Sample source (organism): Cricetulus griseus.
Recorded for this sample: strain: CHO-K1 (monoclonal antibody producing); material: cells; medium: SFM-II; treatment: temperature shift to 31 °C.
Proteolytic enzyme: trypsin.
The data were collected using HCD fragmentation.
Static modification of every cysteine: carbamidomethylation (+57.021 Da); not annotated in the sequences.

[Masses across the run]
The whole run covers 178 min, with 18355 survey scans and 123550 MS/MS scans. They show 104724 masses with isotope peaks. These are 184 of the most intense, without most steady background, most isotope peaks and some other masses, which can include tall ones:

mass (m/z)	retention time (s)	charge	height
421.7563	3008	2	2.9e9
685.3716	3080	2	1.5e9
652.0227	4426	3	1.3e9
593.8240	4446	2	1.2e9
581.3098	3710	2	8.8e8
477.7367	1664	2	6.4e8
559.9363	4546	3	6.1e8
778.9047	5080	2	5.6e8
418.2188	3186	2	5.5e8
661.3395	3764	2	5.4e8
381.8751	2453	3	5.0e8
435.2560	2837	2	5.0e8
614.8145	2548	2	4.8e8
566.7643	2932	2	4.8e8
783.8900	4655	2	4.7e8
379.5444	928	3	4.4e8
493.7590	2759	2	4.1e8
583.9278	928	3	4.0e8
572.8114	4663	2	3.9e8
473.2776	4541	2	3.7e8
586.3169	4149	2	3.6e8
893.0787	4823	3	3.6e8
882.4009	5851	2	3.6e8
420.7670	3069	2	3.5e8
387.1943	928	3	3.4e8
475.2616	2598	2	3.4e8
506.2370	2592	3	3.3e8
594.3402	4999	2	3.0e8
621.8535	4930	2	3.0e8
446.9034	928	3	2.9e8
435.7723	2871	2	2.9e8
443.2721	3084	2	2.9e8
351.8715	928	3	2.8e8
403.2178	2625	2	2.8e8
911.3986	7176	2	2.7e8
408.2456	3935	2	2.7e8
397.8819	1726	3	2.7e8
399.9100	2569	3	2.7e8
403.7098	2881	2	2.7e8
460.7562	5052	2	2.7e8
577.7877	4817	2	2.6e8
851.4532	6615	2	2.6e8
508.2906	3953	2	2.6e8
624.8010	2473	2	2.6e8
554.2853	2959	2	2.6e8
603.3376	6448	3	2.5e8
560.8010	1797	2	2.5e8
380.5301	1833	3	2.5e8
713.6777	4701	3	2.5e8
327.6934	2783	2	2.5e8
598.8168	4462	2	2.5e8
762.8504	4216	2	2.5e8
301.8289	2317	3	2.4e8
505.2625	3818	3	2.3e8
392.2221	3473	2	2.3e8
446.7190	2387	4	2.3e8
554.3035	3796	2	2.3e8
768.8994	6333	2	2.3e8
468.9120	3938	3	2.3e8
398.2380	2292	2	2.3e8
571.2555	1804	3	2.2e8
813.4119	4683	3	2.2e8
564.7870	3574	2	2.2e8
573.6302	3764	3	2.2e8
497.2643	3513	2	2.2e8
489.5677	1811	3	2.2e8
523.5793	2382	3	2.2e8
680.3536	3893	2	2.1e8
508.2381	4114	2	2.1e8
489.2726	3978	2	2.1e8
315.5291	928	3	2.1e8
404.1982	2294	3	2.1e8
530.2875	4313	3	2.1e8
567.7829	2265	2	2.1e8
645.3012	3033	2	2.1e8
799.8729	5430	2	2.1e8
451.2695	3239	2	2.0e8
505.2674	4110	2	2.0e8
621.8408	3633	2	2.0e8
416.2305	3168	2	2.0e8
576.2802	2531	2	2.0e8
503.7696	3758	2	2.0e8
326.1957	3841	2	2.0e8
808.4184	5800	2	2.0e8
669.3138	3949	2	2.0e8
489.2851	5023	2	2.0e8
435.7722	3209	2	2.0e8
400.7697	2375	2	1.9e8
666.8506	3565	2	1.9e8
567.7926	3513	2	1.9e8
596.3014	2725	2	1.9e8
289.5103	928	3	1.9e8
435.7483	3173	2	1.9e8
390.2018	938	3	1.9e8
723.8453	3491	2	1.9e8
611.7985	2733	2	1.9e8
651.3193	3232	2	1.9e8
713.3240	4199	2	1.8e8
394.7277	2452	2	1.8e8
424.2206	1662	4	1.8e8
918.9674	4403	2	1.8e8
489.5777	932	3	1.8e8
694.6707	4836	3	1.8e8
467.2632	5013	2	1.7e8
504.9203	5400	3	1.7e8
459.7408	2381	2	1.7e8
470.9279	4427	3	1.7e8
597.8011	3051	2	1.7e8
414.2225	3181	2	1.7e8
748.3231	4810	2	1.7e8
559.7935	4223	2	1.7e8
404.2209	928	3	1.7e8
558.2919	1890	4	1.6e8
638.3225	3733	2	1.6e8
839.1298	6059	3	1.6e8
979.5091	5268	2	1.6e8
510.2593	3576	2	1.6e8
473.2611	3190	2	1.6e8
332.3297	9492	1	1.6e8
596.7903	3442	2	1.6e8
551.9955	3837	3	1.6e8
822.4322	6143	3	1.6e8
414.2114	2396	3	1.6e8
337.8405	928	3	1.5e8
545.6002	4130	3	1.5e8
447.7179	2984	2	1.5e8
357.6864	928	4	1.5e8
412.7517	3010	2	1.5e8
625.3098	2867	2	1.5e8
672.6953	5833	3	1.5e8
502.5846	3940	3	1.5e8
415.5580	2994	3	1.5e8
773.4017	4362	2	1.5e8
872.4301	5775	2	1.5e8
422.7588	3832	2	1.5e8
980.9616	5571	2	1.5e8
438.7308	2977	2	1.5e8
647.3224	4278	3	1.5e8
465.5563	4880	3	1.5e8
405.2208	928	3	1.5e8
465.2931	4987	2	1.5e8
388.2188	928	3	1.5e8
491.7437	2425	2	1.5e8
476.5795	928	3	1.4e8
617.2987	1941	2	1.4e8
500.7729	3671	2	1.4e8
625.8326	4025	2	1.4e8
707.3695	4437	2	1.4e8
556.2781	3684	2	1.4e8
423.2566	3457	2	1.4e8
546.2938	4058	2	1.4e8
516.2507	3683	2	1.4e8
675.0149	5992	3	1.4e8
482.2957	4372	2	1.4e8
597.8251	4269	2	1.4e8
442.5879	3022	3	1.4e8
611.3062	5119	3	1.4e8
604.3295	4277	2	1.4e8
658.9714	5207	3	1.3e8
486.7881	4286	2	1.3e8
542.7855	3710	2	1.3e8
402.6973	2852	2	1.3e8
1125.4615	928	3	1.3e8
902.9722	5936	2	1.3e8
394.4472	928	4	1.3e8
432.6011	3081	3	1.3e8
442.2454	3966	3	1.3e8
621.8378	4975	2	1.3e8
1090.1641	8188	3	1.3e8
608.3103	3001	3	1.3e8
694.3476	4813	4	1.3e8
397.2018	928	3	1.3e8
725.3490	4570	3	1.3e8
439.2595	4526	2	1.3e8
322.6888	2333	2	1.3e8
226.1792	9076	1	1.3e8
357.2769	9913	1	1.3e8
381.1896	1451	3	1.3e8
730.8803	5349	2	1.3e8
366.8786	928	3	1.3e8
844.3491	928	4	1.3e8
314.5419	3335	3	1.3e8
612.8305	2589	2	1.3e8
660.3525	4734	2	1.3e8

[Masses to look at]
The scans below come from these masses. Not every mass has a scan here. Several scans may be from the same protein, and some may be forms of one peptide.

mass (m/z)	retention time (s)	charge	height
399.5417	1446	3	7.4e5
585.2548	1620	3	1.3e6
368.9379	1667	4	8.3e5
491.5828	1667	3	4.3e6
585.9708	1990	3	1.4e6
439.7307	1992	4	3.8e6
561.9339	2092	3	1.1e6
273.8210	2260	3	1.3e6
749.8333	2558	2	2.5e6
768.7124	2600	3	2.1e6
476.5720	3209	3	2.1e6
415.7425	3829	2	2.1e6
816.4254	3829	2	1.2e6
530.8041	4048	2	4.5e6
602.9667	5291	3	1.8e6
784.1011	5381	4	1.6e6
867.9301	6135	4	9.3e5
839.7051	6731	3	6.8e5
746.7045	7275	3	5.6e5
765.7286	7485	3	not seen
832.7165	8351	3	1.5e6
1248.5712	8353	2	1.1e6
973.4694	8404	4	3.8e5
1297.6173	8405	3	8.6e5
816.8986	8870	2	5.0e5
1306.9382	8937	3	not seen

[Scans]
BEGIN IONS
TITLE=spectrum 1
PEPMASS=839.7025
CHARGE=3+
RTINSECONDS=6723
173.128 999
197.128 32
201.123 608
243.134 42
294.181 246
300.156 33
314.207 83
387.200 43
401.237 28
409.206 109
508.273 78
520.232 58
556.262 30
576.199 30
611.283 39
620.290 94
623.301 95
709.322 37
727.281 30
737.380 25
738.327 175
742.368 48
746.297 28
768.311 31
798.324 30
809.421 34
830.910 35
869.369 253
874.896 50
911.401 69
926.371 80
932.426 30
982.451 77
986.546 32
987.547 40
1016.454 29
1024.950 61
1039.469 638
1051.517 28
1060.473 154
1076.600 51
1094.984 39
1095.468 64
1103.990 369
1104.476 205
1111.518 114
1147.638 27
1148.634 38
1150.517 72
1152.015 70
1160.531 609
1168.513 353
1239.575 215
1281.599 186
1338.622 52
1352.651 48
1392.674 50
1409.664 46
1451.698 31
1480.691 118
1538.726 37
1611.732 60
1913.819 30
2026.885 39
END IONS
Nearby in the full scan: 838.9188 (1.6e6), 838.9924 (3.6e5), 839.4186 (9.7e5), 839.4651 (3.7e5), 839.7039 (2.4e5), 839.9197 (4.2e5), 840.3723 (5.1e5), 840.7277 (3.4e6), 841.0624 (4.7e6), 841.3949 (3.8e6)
Call: none found

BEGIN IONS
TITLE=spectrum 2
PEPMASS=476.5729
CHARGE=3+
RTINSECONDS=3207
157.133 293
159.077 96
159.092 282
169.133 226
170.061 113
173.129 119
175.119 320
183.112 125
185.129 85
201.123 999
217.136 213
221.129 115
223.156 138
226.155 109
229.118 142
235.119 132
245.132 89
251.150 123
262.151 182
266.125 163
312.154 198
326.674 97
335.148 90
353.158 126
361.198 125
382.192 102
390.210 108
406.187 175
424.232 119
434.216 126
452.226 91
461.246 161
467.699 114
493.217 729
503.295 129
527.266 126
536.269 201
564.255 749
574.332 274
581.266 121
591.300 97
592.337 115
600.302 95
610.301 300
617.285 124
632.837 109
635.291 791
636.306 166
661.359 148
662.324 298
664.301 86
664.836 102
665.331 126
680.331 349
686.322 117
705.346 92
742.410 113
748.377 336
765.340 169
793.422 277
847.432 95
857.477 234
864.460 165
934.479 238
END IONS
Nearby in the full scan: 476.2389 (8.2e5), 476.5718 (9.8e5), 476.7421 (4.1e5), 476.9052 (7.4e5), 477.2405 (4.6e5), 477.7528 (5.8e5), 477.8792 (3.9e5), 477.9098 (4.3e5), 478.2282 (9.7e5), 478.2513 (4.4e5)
Call: DLGAHSVLAASCAR (confidence 0.99)
Identified fragments: 175.12 y1+; 406.19 y3+; 493.22 y4+; 564.26 y5+; 635.29 y6+; 748.38 y7+; 847.43 y8+; 424.23 y8++; 934.48 y9+; 536.27 y10++; 600.30 y12++; 229.12 b2+; 581.27 b6+; 680.33 b7+; 793.42 b8+; 864.46 b9+; 617.29 y6-H2O+; 527.27 y10-H2O++; 591.30 y12-H2O++; 662.32 b7-H2O+; 201.12 a2+; 157.13 int. LA-CO; 159.08 int. AS; 185.13 int. LA; 266.13 int. GAH; 353.16 int. GAHS

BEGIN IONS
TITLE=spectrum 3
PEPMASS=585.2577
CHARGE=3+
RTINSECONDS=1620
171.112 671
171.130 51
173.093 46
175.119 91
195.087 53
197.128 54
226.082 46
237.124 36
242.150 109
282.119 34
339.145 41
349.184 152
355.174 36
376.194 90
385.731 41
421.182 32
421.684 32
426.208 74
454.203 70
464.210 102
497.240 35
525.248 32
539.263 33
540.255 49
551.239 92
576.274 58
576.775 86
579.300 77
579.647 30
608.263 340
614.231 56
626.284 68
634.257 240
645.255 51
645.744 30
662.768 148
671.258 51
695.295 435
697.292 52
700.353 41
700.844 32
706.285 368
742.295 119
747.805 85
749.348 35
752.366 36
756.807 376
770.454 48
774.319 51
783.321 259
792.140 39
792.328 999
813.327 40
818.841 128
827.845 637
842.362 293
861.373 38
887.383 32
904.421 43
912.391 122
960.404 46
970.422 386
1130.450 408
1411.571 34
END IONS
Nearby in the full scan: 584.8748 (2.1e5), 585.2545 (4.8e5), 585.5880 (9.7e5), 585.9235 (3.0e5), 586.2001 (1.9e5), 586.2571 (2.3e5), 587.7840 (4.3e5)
Call: VAATSGHCGAFSGSDSSR (confidence 0.99)
Identified fragments: 175.12 y1+; 349.18 y3+; 464.21 y4+; 551.24 y5+; 608.26 y6+; 695.30 y7+; 842.36 y8+; 421.68 y8++; 970.42 y10+; 1130.45 y11+; 634.26 y12++; 662.77 y13++; 1411.57 y14+; 706.29 y14++; 756.81 y15++; 792.33 y16++; 827.85 y17++; 171.11 b2+; 242.15 b3+; 421.18 b9++; 912.39 b10+; 339.15 y7-H2O++; 747.81 y15-H2O++; 783.32 y16-H2O++; 818.84 y17-H2O++; 173.09 int. AT; 195.09 int. GH; 282.12 int. SGH

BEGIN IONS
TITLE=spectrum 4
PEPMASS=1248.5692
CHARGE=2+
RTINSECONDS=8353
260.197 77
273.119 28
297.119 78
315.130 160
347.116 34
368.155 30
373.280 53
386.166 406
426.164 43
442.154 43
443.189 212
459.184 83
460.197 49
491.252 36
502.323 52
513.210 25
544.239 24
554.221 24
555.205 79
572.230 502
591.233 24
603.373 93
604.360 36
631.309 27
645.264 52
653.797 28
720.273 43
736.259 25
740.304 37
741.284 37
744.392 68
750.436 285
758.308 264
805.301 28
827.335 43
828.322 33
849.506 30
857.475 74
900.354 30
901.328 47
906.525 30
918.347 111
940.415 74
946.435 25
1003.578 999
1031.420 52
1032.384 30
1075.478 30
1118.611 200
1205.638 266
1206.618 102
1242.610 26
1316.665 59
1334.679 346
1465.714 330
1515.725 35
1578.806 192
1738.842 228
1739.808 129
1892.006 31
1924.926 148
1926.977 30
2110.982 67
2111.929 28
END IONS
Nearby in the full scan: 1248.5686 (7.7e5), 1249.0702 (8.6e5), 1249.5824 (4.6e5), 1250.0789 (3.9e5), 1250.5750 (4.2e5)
Call: [+42.0106]-ASNAGEWCLMESDPGVFTELIK (confidence 0.99)
Identified fragments: 260.20 y2+; 373.28 y3+; 502.32 y4+; 603.37 y5+; 750.44 y6+; 849.51 y7+; 906.53 y8+; 1003.58 y9+; 1118.61 y10+; 1205.64 y11+; 1334.68 y12+; 1465.71 y13+; 1578.81 y14+; 1738.84 y15+; 1924.93 y16+; 2110.98 y18+; 315.13 b3+; 386.17 b4+; 443.19 b5+; 572.23 b6+; 758.31 b7+; 918.35 b8+; 1031.42 b9+; 1316.67 y12-H2O+; 297.12 b3-H2O+; 368.16 b4-H2O+; 426.16 b5-NH3+; 554.22 b6-H2O+; 555.21 b6-NH3+; 740.30 b7-H2O+; 741.28 b7-NH3+; 544.24 a6+; 273.12 int. SNA; 347.12 int. WC; 460.20 int. WCL; 491.25 int. FTEL; 631.31 int. PGVFTE

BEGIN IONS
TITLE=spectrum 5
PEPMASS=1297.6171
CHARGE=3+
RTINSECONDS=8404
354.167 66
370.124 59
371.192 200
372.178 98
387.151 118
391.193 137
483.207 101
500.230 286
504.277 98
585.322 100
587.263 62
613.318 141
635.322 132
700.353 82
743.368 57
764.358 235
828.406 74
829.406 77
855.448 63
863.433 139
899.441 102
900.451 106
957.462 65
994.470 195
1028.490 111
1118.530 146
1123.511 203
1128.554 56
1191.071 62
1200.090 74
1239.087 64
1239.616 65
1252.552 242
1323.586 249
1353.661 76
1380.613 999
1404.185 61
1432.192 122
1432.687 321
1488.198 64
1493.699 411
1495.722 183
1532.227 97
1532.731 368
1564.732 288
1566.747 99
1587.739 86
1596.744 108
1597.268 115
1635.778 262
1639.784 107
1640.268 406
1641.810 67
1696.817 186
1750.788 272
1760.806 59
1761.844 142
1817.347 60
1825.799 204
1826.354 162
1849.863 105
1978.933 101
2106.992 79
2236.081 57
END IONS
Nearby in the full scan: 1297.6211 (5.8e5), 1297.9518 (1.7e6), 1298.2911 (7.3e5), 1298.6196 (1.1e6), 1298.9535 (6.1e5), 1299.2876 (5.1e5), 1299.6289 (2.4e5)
Call: LQEELSQAEGTIDELKEQVDAALGAEEMVEMLTDR (confidence 0.99)
Identified fragments: 391.19 y3+; 504.28 y4+; 635.32 y5+; 764.36 y6+; 863.43 y7+; 994.47 y8+; 1123.51 y9+; 1252.55 y10+; 1323.59 y11+; 1380.61 y12+; 1493.70 y13+; 1564.73 y14+; 1635.78 y15+; 1750.79 y16+; 1849.86 y17+; 2106.99 y19+; 1239.09 y22++; 1432.19 y26++; 1532.23 y28++; 1639.78 y30++; 1760.81 y32++; 371.19 b3+; 500.23 b4+; 613.32 b5+; 700.35 b6+; 828.41 b7+; 899.44 b8+; 1028.49 b9+; 957.46 b17++; 1128.55 b20++; 1488.20 y27-NH3++; 1587.74 y29-NH3++; 354.17 b3-NH3+; 483.21 b4-NH3+; 1191.07 b22-NH3++; 585.32 a5+; 372.18 int. EEL; 387.15 int. QEE; 829.41 b7+ isotope; 900.45 b8+ isotope; 1432.69 y26++ isotope

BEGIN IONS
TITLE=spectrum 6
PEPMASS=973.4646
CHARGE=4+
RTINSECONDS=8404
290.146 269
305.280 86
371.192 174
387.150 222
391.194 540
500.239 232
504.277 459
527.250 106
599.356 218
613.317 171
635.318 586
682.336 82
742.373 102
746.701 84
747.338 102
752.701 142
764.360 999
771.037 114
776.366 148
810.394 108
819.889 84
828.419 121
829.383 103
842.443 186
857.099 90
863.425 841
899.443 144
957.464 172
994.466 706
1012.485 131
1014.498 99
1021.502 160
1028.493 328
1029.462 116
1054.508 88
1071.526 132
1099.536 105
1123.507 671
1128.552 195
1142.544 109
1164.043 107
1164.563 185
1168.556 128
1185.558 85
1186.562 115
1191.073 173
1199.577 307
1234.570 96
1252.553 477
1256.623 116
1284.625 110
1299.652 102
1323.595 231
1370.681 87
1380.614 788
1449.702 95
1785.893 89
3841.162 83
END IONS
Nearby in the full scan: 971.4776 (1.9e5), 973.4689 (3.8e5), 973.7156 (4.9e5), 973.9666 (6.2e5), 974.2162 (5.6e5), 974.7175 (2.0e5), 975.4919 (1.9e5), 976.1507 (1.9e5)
Same neutral mass as scan 5, at another charge and at about the same time. Shared peaks include that scan's y5+, y6+, y7+, y8+, y9+, y10+, y11+ and y12+.
Call: LQEELSQAEGTIDELKEQVDAALGAEEMVEMLTDR (confidence 0.99)
Identified fragments: 290.15 y2+; 391.19 y3+; 504.28 y4+; 635.32 y5+; 764.36 y6+; 863.43 y7+; 994.47 y8+; 1123.51 y9+; 1252.55 y10+; 1323.60 y11+; 1380.61 y12+; 747.34 y13++; 371.19 b3+; 500.24 b4+; 613.32 b5+; 828.42 b7+; 899.44 b8+; 1028.49 b9+; 1186.56 b11+; 1299.65 b12+; 957.46 b17++; 1021.50 b18++; 1128.55 b20++; 1164.04 b21++; 1199.58 b22++; 1284.63 b24++; 682.34 b6-H2O+; 810.39 b7-H2O+; 1168.56 b11-H2O+; 1012.49 b18-H2O++; 1191.07 b22-NH3++; 387.15 int. QEE

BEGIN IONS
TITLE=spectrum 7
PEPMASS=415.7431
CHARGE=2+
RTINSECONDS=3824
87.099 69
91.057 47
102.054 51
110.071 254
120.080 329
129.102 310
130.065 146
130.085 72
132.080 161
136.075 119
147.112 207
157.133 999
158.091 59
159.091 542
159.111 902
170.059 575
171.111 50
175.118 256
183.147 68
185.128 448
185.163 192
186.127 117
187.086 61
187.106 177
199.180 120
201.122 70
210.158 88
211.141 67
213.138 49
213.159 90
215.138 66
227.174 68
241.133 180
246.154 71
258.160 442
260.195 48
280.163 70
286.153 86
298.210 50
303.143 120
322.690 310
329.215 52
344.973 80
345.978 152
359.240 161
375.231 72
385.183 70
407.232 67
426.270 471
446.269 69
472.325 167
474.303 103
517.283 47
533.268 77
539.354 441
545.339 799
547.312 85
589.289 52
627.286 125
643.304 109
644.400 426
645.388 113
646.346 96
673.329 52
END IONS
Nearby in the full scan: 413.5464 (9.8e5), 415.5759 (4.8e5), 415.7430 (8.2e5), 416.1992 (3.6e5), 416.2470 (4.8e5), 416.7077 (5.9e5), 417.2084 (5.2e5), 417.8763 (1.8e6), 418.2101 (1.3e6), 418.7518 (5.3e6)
Call: WVAVLSR (confidence 0.90)
Identified fragments: 175.12 y1+; 375.23 y3+; 474.30 y4+; 545.34 y5+; 644.40 y6+; 286.15 b2+; 158.09 y1-NH3+; 258.16 a2+; 407.23 parent-NH3++; 159.09 immonium W

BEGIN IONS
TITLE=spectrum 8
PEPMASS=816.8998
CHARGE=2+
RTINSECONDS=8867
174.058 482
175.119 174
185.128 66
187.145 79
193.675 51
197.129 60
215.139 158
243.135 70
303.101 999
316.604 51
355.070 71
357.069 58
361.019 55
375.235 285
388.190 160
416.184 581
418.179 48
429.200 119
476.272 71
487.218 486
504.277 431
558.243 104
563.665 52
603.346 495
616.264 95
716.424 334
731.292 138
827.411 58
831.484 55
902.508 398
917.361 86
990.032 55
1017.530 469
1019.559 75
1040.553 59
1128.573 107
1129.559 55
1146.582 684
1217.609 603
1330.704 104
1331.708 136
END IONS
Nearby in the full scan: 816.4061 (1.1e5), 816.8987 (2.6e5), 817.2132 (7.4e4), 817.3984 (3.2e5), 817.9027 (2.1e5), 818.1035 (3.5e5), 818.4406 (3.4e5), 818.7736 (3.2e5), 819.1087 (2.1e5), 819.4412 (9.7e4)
Call: [+42.0106]-MELAEDWLVESLR (confidence 0.99)
Identified fragments: 175.12 y1+; 375.24 y3+; 504.28 y4+; 603.35 y5+; 716.42 y6+; 902.51 y7+; 1017.53 y8+; 1146.58 y9+; 1217.61 y10+; 1330.70 y11+; 174.06 b1+; 303.10 b2+; 416.18 b3+; 487.22 b4+; 616.26 b5+; 731.29 b6+; 917.36 b7+; 1128.57 y9-H2O+; 1129.56 y9-NH3+; 388.19 a3+; 185.13 int. LA; 215.14 int. EL-CO; 243.14 int. EL; 429.20 int. LAED; 1331.71 y11+ isotope

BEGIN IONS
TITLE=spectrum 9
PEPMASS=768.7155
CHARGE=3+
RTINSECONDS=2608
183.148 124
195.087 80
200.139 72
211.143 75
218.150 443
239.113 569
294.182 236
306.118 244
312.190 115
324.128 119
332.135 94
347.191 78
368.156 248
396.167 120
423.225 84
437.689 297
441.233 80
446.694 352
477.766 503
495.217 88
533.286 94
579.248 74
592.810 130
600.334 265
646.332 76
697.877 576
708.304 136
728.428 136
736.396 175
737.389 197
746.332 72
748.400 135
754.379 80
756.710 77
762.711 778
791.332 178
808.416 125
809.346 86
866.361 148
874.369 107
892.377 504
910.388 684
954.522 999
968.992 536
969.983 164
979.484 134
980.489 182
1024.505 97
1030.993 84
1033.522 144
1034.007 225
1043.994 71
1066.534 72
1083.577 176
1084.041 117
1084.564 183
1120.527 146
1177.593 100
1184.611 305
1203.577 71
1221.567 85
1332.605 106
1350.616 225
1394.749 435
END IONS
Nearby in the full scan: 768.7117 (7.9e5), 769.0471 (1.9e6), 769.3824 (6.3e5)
Call: HTEPNETTPLTEPEKGPVEAK (confidence 0.99)
Identified fragments: 218.15 y2+; 347.19 y3+; 600.33 y6+; 728.43 y7+; 954.52 y9+; 477.77 y9++; 1083.58 y10+; 1184.61 y11+; 592.81 y11++; 1394.75 y13+; 697.88 y13++; 748.40 y14++; 968.99 y18++; 646.33 y18+++; 1033.52 y19++; 1084.04 y20++; 239.11 b2+; 368.16 b3+; 579.25 b5+; 809.35 b7+; 910.39 b8+; 1120.53 b10+; 1221.57 b11+; 1350.62 b12+; 979.48 b18++; 1043.99 b19++; 200.14 y2-H2O+; 1066.53 y10-NH3+; 533.29 y10-H2O++; 1024.51 y19-H2O++; 791.33 b7-H2O+; 396.17 b7-H2O++; 892.38 b8-H2O+; 446.69 b8-H2O++; 495.22 b9-H2O++; 1203.58 b11-H2O+; 1332.61 b12-H2O+; 762.71 parent-H2O+++; 183.15 int. PL-CO; 211.14 int. PL; 294.18 int. TPL-H2O; 312.19 int. TPL; 441.23 int. PLTE

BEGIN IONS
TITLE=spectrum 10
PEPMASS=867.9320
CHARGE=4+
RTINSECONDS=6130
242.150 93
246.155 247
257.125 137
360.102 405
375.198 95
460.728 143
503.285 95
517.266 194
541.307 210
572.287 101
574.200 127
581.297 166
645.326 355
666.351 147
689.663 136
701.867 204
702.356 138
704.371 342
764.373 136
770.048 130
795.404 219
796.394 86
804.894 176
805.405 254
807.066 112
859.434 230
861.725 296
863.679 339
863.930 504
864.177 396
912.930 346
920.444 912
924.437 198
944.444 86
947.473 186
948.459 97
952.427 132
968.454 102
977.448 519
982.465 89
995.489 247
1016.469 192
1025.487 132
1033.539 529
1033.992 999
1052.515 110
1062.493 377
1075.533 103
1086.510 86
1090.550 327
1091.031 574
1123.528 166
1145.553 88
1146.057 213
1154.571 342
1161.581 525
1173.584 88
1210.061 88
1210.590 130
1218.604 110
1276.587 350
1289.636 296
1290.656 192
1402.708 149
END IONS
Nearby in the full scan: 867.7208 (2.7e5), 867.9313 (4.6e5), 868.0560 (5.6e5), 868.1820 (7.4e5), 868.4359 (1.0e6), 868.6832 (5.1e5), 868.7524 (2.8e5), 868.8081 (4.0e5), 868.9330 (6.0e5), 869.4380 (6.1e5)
Call: no peptide assigned

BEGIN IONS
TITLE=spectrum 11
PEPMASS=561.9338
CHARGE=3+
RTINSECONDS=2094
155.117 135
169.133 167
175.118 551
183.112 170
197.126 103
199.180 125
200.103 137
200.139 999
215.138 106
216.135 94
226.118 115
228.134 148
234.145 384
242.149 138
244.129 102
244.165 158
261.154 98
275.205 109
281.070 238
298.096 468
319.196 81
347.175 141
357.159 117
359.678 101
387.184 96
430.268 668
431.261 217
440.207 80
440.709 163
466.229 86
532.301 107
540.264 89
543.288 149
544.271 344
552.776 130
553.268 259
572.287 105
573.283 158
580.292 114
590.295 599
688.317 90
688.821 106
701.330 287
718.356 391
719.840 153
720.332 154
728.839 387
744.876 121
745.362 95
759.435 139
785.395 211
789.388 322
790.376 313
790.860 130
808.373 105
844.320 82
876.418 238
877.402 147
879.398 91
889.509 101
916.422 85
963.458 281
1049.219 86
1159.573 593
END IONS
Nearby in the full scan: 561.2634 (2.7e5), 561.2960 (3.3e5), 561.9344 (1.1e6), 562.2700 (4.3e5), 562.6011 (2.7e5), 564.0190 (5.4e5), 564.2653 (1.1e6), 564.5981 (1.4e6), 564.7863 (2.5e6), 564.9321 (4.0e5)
Call: NLCHPVSSAQCPVSK (confidence 0.99)
Identified fragments: 234.15 y2+; 430.27 y4+; 590.30 y5+; 718.36 y6+; 359.68 y6++; 789.39 y7+; 876.42 y8+; 963.46 y9+; 1159.57 y11+; 580.29 y11++; 728.84 y13++; 228.13 b2+; 808.37 b7+; 216.14 y2-H2O+; 572.29 y5-H2O+; 701.33 y6-NH3+; 719.84 y13-H2O++; 720.33 y13-NH3++; 790.38 b7-H2O+; 877.40 b8-H2O+; 200.14 a2+; 169.13 int. PV-CO; 197.13 int. PV; 200.10 int. AQ; 298.10 int. CH; 357.16 int. CPV

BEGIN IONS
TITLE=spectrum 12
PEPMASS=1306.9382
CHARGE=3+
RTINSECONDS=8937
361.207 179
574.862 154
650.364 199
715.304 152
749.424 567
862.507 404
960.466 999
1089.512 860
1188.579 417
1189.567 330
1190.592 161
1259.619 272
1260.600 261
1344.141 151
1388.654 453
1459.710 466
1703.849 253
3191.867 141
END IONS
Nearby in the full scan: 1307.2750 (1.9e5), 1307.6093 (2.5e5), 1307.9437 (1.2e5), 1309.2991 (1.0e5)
Call: LVFFELIFDSFQDEEEVEGWAEAVEPEEMLDVK (confidence 0.90)
Identified fragments: 361.21 y3+; 960.47 y8+; 1089.51 y9+; 1188.58 y10+; 1259.62 y11+; 1388.65 y12+; 1459.71 y13+; 749.42 b6+; 862.51 b7+

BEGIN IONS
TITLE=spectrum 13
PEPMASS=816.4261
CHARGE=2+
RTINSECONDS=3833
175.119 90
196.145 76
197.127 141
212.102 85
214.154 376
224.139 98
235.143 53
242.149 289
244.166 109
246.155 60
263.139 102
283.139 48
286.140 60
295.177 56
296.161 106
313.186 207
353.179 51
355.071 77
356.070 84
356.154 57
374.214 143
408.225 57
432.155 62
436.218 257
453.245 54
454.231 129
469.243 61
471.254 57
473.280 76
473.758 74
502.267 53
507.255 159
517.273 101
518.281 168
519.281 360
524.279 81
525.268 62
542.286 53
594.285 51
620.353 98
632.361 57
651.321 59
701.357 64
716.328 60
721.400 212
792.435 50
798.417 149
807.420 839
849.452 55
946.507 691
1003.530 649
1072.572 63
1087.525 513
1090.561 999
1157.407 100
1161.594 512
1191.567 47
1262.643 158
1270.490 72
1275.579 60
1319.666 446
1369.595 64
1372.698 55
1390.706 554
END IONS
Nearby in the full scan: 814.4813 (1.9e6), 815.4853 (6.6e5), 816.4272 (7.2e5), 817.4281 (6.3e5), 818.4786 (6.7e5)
Call: QLAGTASGPGATFVQAR (confidence 0.99)
Identified fragments: 175.12 y1+; 246.16 y2+; 374.21 y3+; 473.28 y4+; 620.35 y5+; 721.40 y6+; 792.44 y7+; 849.45 y8+; 946.51 y9+; 473.76 y9++; 1003.53 y10+; 502.27 y10++; 1090.56 y11+; 1161.59 y12+; 1262.64 y13+; 1319.67 y14+; 1390.71 y15+; 242.15 b2+; 313.19 b3+; 471.25 b5+; 542.29 b6+; 1372.70 y15-H2O+; 224.14 b2-H2O+; 295.18 b3-H2O+; 296.16 b3-NH3+; 353.18 b4-NH3+; 453.25 b5-H2O+; 454.23 b5-NH3+; 524.28 b6-H2O+; 525.27 b6-NH3+; 214.15 a2+; 807.42 parent-H2O++; 212.10 int. GPG; 283.14 int. GPGA

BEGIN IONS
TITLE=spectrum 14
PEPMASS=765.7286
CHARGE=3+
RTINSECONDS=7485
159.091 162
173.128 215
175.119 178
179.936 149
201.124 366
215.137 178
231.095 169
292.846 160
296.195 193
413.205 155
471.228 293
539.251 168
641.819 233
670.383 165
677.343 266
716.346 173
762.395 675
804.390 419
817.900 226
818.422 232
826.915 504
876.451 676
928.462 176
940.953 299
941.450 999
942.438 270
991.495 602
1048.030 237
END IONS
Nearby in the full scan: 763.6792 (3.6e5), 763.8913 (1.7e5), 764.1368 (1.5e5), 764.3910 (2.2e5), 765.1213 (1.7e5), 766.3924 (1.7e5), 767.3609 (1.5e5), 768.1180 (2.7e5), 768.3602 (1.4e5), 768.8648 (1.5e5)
Call: LSLTEVEGLADLIHAETEAQR (confidence 0.99)
Identified fragments: 175.12 y1+; 804.39 y7+; 941.45 y8+; 471.23 y8++; 641.82 y11++; 677.34 y12++; 762.40 y14++; 826.92 y15++; 876.45 y16++; 991.50 y18++; 1048.03 y19++; 201.12 b2+; 817.90 y15-H2O++; 296.20 b3-H2O+; 173.13 a2+; 215.14 int. LT

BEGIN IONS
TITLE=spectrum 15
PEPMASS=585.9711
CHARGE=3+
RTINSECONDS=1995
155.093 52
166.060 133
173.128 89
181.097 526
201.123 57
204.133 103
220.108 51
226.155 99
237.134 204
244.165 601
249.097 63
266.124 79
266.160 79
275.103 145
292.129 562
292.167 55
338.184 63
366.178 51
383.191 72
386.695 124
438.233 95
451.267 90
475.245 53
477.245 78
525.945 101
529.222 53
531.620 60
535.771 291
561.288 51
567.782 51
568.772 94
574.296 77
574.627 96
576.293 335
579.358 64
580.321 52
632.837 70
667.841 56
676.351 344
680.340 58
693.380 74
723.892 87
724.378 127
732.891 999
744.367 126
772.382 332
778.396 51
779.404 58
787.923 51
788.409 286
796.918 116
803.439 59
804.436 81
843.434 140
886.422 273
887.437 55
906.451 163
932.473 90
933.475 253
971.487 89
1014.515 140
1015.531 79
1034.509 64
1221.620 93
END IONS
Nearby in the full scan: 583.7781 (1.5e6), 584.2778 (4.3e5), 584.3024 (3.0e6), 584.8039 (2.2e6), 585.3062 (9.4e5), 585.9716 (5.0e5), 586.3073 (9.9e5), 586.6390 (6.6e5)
Call: YQLSIHKNPNTSEPK (confidence 0.99)
Identified fragments: 244.17 y2+; 561.29 y5+; 772.38 y7+; 386.70 y7++; 886.42 y8+; 1014.52 y9+; 576.29 y10++; 632.84 y11++; 676.35 y12++; 732.89 y13++; 796.92 y14++; 531.62 y14+++; 292.13 b2+; 226.16 y2-H2O+; 567.78 y10-NH3++; 667.84 y12-NH3++; 723.89 y13-H2O++; 787.92 y14-H2O++; 788.41 y14-NH3++; 275.10 b2-NH3+; 724.38 b6-H2O+; 173.13 int. LS-CO; 201.12 int. LS; 266.16 int. HK; 338.18 int. SIH; 451.27 int. LSIH; 529.22 int. PNTSE

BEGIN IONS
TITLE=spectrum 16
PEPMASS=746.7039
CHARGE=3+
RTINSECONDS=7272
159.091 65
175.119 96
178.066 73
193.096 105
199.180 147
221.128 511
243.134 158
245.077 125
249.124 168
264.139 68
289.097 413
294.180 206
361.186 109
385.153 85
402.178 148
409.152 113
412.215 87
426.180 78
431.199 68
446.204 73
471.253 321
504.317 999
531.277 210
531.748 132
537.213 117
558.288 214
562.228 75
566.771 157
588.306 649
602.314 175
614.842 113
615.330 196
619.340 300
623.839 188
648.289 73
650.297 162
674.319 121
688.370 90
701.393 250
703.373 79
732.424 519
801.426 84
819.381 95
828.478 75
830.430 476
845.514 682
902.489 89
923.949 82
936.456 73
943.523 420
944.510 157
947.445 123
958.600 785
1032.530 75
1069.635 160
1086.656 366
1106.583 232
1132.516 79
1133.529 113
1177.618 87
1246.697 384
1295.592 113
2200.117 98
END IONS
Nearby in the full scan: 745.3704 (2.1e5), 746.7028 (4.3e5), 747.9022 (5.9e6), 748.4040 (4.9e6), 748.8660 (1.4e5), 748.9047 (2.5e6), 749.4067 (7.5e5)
Call: DELKDAFQNAYLELGGLGER (confidence 0.99)
Identified fragments: 175.12 y1+; 361.19 y3+; 588.31 y6+; 701.39 y7+; 830.43 y8+; 943.52 y9+; 1106.58 y10+; 1177.62 y11+; 245.08 b2+; 819.38 b7+; 947.45 b8+; 1132.52 b10+; 566.77 b10++; 1295.59 b11+; 648.29 b11++

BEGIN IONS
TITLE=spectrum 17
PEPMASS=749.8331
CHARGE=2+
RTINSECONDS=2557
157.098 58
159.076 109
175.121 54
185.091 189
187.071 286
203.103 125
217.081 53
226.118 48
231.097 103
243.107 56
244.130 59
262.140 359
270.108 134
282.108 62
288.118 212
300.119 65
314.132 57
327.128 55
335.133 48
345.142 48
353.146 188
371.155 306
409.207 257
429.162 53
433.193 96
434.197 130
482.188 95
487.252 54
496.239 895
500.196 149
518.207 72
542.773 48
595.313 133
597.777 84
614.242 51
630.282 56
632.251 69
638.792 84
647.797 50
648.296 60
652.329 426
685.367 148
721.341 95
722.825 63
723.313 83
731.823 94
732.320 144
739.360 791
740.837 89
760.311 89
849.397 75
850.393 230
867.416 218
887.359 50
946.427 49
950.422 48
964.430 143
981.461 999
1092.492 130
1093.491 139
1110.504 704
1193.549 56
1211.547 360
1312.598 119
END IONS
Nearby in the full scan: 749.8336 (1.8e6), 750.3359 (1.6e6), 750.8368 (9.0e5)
Call: ADTTENQSGVSFDK (confidence 0.99)
Identified fragments: 262.14 y2+; 409.21 y3+; 496.24 y4+; 595.31 y5+; 652.33 y6+; 739.36 y7+; 867.42 y8+; 981.46 y9+; 1110.50 y10+; 1211.55 y11+; 1312.60 y12+; 187.07 b2+; 288.12 b3+; 518.21 b5+; 632.25 b6+; 760.31 b7+; 244.13 y2-H2O+; 850.39 y8-NH3+; 964.43 y9-NH3+; 1092.49 y10-H2O+; 1193.55 y11-H2O+; 647.80 y12-H2O++; 648.30 y12-NH3++; 270.11 b3-H2O+; 371.16 b4-H2O+; 500.20 b5-H2O+; 614.24 b6-H2O+; 159.08 a2+; 732.32 a7+; 157.10 int. GV; 185.09 int. TT-H2O; 203.10 int. TT; 217.08 int. DT; 231.10 int. TE; 243.11 int. NQ; 327.13 int. TEN-H2O; 345.14 int. TEN; 1093.49 y10-H2O+ isotope

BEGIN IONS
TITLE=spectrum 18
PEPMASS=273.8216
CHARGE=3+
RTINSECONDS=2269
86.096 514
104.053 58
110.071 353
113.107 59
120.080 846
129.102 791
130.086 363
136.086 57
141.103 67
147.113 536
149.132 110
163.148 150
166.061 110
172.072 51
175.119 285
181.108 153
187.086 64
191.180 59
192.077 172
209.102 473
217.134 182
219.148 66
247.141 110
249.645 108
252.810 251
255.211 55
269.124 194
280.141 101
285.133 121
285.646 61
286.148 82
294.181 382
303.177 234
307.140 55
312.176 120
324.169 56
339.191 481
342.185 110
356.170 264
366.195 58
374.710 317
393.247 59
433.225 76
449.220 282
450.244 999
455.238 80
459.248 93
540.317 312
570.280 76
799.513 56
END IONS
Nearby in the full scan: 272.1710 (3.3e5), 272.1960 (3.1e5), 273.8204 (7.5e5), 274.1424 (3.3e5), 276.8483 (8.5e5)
Call: AAHFVFK (confidence 0.99)
Identified fragments: 147.11 y1+; 294.18 y2+; 393.25 y3+; 540.32 y4+; 339.19 y5++; 374.71 y6++; 280.14 b3+; 129.10 y1-H2O+; 130.09 y1-NH3+; 366.20 y6-NH3++; 356.17 int. AHF; 455.24 int. AHFV; 110.07 immonium H; 120.08 immonium F

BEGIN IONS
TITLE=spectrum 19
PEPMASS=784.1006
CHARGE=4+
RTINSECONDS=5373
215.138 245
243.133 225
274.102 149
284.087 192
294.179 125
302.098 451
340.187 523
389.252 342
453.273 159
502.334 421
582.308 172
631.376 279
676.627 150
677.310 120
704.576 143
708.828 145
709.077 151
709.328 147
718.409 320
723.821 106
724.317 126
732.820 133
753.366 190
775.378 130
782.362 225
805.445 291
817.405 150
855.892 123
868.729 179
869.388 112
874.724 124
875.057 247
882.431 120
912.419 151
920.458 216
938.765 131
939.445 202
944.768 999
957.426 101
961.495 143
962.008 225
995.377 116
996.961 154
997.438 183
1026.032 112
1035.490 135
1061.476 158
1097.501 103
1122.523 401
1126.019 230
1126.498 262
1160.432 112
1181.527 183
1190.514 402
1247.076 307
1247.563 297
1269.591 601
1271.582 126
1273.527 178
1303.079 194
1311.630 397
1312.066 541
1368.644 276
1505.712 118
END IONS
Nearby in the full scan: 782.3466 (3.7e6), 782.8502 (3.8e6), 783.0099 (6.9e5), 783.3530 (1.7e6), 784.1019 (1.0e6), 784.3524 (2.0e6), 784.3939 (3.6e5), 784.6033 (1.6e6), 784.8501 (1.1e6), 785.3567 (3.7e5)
Call: DGEPIEIEEEDDEKHVFSDDSSELTIR (confidence 0.99)
Identified fragments: 389.25 y3+; 502.33 y4+; 631.38 y5+; 718.41 y6+; 805.45 y7+; 920.46 y8+; 1035.49 y9+; 1122.52 y10+; 1269.59 y11+; 1368.64 y12+; 1505.71 y13+; 753.37 y13++; 817.41 y14++; 939.45 y16++; 996.96 y17++; 1061.48 y18++; 1126.02 y19++; 1190.51 y20++; 1247.08 y21++; 874.72 y22+++; 912.42 y23+++; 944.77 y24+++; 708.83 y24++++; 302.10 b3+; 1181.53 y20-H2O++; 1303.08 y22-NH3++; 284.09 b3-H2O+; 997.44 b17-H2O++; 274.10 a3+; 215.14 int. LT; 243.13 int. IE; 340.19 int. EPI; 453.27 int. PIEI; 582.31 int. PIEIE; 709.08 y24++++ isotope; 709.33 y24++++ 2nd isotope; 875.06 y22+++ isotope

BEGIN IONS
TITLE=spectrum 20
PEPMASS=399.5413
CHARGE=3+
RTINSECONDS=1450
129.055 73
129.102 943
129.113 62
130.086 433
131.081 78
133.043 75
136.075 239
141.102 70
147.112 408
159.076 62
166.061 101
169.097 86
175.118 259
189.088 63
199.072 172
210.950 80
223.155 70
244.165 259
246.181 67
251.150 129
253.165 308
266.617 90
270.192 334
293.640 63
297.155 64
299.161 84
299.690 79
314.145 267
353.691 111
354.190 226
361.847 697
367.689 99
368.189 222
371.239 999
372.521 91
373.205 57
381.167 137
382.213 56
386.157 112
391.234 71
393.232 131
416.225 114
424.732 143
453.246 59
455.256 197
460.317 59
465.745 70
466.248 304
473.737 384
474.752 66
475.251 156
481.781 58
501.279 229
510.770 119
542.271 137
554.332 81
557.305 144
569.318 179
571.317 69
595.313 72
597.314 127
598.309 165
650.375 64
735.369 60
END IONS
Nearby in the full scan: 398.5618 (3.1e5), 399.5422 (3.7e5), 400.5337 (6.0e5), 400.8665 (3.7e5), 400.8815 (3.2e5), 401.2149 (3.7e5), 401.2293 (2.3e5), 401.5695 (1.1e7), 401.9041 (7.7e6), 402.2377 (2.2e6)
Call: ASEPKDPVEPK (confidence 0.99)
Identified fragments: 147.11 y1+; 244.17 y2+; 373.21 y3+; 569.32 y5+; 455.26 y8++; 159.08 b2+; 129.10 y1-H2O+; 130.09 y1-NH3+; 510.77 y9-H2O++; 131.08 a2+

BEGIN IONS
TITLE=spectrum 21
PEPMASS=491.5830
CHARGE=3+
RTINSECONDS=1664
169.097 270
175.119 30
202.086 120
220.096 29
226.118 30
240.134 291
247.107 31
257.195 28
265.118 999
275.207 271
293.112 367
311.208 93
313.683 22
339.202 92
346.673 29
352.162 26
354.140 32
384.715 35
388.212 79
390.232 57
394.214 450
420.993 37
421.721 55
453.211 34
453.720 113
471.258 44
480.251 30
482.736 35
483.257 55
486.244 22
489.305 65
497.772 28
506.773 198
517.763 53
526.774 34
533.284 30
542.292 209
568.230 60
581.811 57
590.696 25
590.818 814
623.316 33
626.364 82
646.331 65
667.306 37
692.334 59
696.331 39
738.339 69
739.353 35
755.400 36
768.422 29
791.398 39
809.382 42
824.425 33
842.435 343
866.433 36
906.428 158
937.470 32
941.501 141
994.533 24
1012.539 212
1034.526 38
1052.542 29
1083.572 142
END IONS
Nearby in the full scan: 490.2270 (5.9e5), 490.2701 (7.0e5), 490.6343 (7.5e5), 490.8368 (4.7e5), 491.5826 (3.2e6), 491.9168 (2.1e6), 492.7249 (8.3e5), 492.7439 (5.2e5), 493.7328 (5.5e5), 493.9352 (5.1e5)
Call: YEPAAVSEHVDKK (confidence 0.99)
Identified fragments: 275.21 y2+; 390.23 y3+; 489.31 y4+; 626.36 y5+; 313.68 y5++; 755.40 y6+; 842.44 y7+; 421.72 y7++; 941.50 y8+; 471.26 y8++; 1012.54 y9+; 506.77 y9++; 1083.57 y10+; 542.29 y10++; 590.82 y11++; 394.21 y11+++; 293.11 b2+; 257.20 y2-H2O+; 824.43 y7-H2O+; 994.53 y9-H2O+; 497.77 y9-H2O++; 533.28 y10-H2O++; 581.81 y11-H2O++; 646.33 y12-H2O++; 265.12 a2+; 169.10 int. PA; 240.13 int. PAA; 339.20 int. PAAV; 352.16 int. HVD; 354.14 int. SEH; 453.21 int. VSEH

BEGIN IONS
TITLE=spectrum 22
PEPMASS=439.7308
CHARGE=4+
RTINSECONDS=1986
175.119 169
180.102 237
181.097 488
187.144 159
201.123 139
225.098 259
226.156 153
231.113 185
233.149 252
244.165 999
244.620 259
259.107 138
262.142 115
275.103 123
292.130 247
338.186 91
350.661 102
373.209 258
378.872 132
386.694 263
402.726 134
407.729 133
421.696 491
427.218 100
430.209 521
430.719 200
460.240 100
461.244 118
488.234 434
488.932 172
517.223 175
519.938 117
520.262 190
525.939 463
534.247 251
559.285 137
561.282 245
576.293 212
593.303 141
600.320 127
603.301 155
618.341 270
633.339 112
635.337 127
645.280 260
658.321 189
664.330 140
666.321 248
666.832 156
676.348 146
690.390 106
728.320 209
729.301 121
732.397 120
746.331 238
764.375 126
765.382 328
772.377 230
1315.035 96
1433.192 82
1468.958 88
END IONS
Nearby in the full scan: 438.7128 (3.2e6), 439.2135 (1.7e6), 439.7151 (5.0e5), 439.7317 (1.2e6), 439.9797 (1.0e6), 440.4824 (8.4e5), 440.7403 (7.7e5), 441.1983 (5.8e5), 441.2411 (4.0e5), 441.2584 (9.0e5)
The same neutral mass as scan 15, at another charge and at about the same time. The peaks in common include that scan's b2+, y2+, y5+, y7+, y7++, y10++ and y12++.
Call: YQLSIHKNPNTSEPK (confidence 0.99)
Identified fragments: 244.17 y2+; 373.21 y3+; 460.24 y4+; 561.28 y5+; 772.38 y7+; 386.69 y7++; 576.29 y10++; 676.35 y12++; 488.93 y13+++; 292.13 b2+; 226.16 y2-H2O+; 275.10 b2-NH3+

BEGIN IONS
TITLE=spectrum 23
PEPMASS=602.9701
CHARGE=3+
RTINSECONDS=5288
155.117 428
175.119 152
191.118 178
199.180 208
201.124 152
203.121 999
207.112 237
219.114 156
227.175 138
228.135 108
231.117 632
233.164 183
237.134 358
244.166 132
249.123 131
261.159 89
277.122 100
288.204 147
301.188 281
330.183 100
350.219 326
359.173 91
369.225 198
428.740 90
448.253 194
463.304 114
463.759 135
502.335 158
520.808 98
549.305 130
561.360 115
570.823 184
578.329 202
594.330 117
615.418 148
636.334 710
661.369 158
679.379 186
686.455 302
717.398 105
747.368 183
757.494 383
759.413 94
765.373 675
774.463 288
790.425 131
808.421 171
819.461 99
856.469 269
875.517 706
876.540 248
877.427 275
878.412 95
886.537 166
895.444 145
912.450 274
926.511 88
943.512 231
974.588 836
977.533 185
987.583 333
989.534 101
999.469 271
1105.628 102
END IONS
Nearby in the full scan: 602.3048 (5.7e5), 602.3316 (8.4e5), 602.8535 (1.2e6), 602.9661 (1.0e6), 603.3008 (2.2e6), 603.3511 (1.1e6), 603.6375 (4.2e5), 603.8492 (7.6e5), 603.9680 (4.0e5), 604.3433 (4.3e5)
Call: VHILDTESFESTFGPK (confidence 0.90)
Identified fragments: 244.17 y2+; 301.19 y3+; 448.25 y4+; 549.31 y5+; 636.33 y6+; 765.37 y7+; 912.45 y8+; 999.47 y9+; 237.13 b2+; 350.22 b3+; 463.30 b4+; 578.33 b5+; 679.38 b6+; 808.42 b7+; 895.44 b8+; 747.37 y7-H2O+; 661.37 b6-H2O+; 877.43 b8-H2O+
Probable co-eluting peptide: FATEAAITILR, 2+, precursor 603.35. Ions: 175.12 y1+; 219.11 b2+; 288.20 y2+; 502.34 y4+; 615.42 y5+; 686.46 y6+; 757.49 y7+; 886.54 y8+; 987.58 y9+

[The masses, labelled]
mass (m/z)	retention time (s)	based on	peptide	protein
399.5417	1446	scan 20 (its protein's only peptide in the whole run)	ASEPKDPVEPK	Tdg (rests on one peptide)
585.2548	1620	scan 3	VAATSGHCGAFSGSDSSR	Fam120a
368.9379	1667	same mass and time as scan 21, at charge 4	YEPAAVSEHVDKK	Sodium/potassium-transporting ATPase subunit alpha (A0A061IKK9)
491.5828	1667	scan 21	YEPAAVSEHVDKK	Sodium/potassium-transporting ATPase subunit alpha (A0A061IKK9)
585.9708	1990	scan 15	YQLSIHKNPNTSEPK	Sodium/potassium-transporting ATPase subunit alpha (A0A061IKK9)
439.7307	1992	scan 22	YQLSIHKNPNTSEPK	Sodium/potassium-transporting ATPase subunit alpha (A0A061IKK9)
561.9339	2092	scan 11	NLCHPVSSAQCPVSK	WD repeat-containing protein 73 (A0A061IG03)
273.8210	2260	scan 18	AAHFVFK	Ncam1
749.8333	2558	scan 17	ADTTENQSGVSFDK	Sodium/potassium-transporting ATPase subunit alpha (A0A061IKK9)
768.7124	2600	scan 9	HTEPNETTPLTEPEKGPVEAK	Ncam1
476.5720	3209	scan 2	DLGAHSVLAASCAR	Them6
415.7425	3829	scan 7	WVAVLSR	Gnl2
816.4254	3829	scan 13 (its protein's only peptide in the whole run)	QLAGTASGPGATFVQAR	Cln6 (rests on one peptide)
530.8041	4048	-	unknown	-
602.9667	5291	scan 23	VHILDTESFESTFGPK	Gnl2
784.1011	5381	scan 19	DGEPIEIEEEDDEKHVFSDDSSELTIR	Ncam1
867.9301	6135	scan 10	unknown	-
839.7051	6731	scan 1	unknown	-
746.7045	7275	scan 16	DELKDAFQNAYLELGGLGER	Sodium/potassium-transporting ATPase subunit alpha (A0A061IKK9)
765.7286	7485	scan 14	LSLTEVEGLADLIHAETEAQR	Gtpbp3
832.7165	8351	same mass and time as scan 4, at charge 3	[+42.0106]-ASNAGEWCLMESDPGVFTELIK	Uchl5
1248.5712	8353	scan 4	[+42.0106]-ASNAGEWCLMESDPGVFTELIK	Uchl5
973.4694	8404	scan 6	LQEELSQAEGTIDELKEQVDAALGAEEMVEMLTDR	Dynactin subunit 1 (A0A8C2LRX9)
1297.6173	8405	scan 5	LQEELSQAEGTIDELKEQVDAALGAEEMVEMLTDR	Dynactin subunit 1 (A0A8C2LRX9)
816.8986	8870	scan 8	[+42.0106]-MELAEDWLVESLR	WD repeat-containing protein 73 (A0A061IG03)
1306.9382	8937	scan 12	LVFFELIFDSFQDEEEVEGWAEAVEPEEMLDVK	Transmembrane p24 trafficking protein 1 (A0A8C2MNP6)

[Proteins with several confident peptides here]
- Scans 7 and 23: 2 peptides of Nucleolar GTP-binding protein 2 (Gnl2, G3HE17). These scans cover residues 132-147 and 268-274 of its 730 residues.
- Scans 8 and 11: 2 peptides of WD repeat-containing protein 73 (H671_3g8648, A0A061IG03). These scans cover residues 1-13 and 295-309 of its 410 residues.
- Scans 9, 18 and 19: 3 peptides of Neural cell adhesion molecule 1 (Ncam1, A0A9J7JFY5). These scans cover residues 250-276, 687-693 and 798-818 of its 850 residues.
- Scans 15, 16, 17, 21 and 22: 4 peptides of Sodium/potassium-transporting ATPase subunit alpha (H671_1g1941, A0A061IKK9). These scans cover residues 30-42, 420-433, 508-522 and 552-571 of its 1059 residues.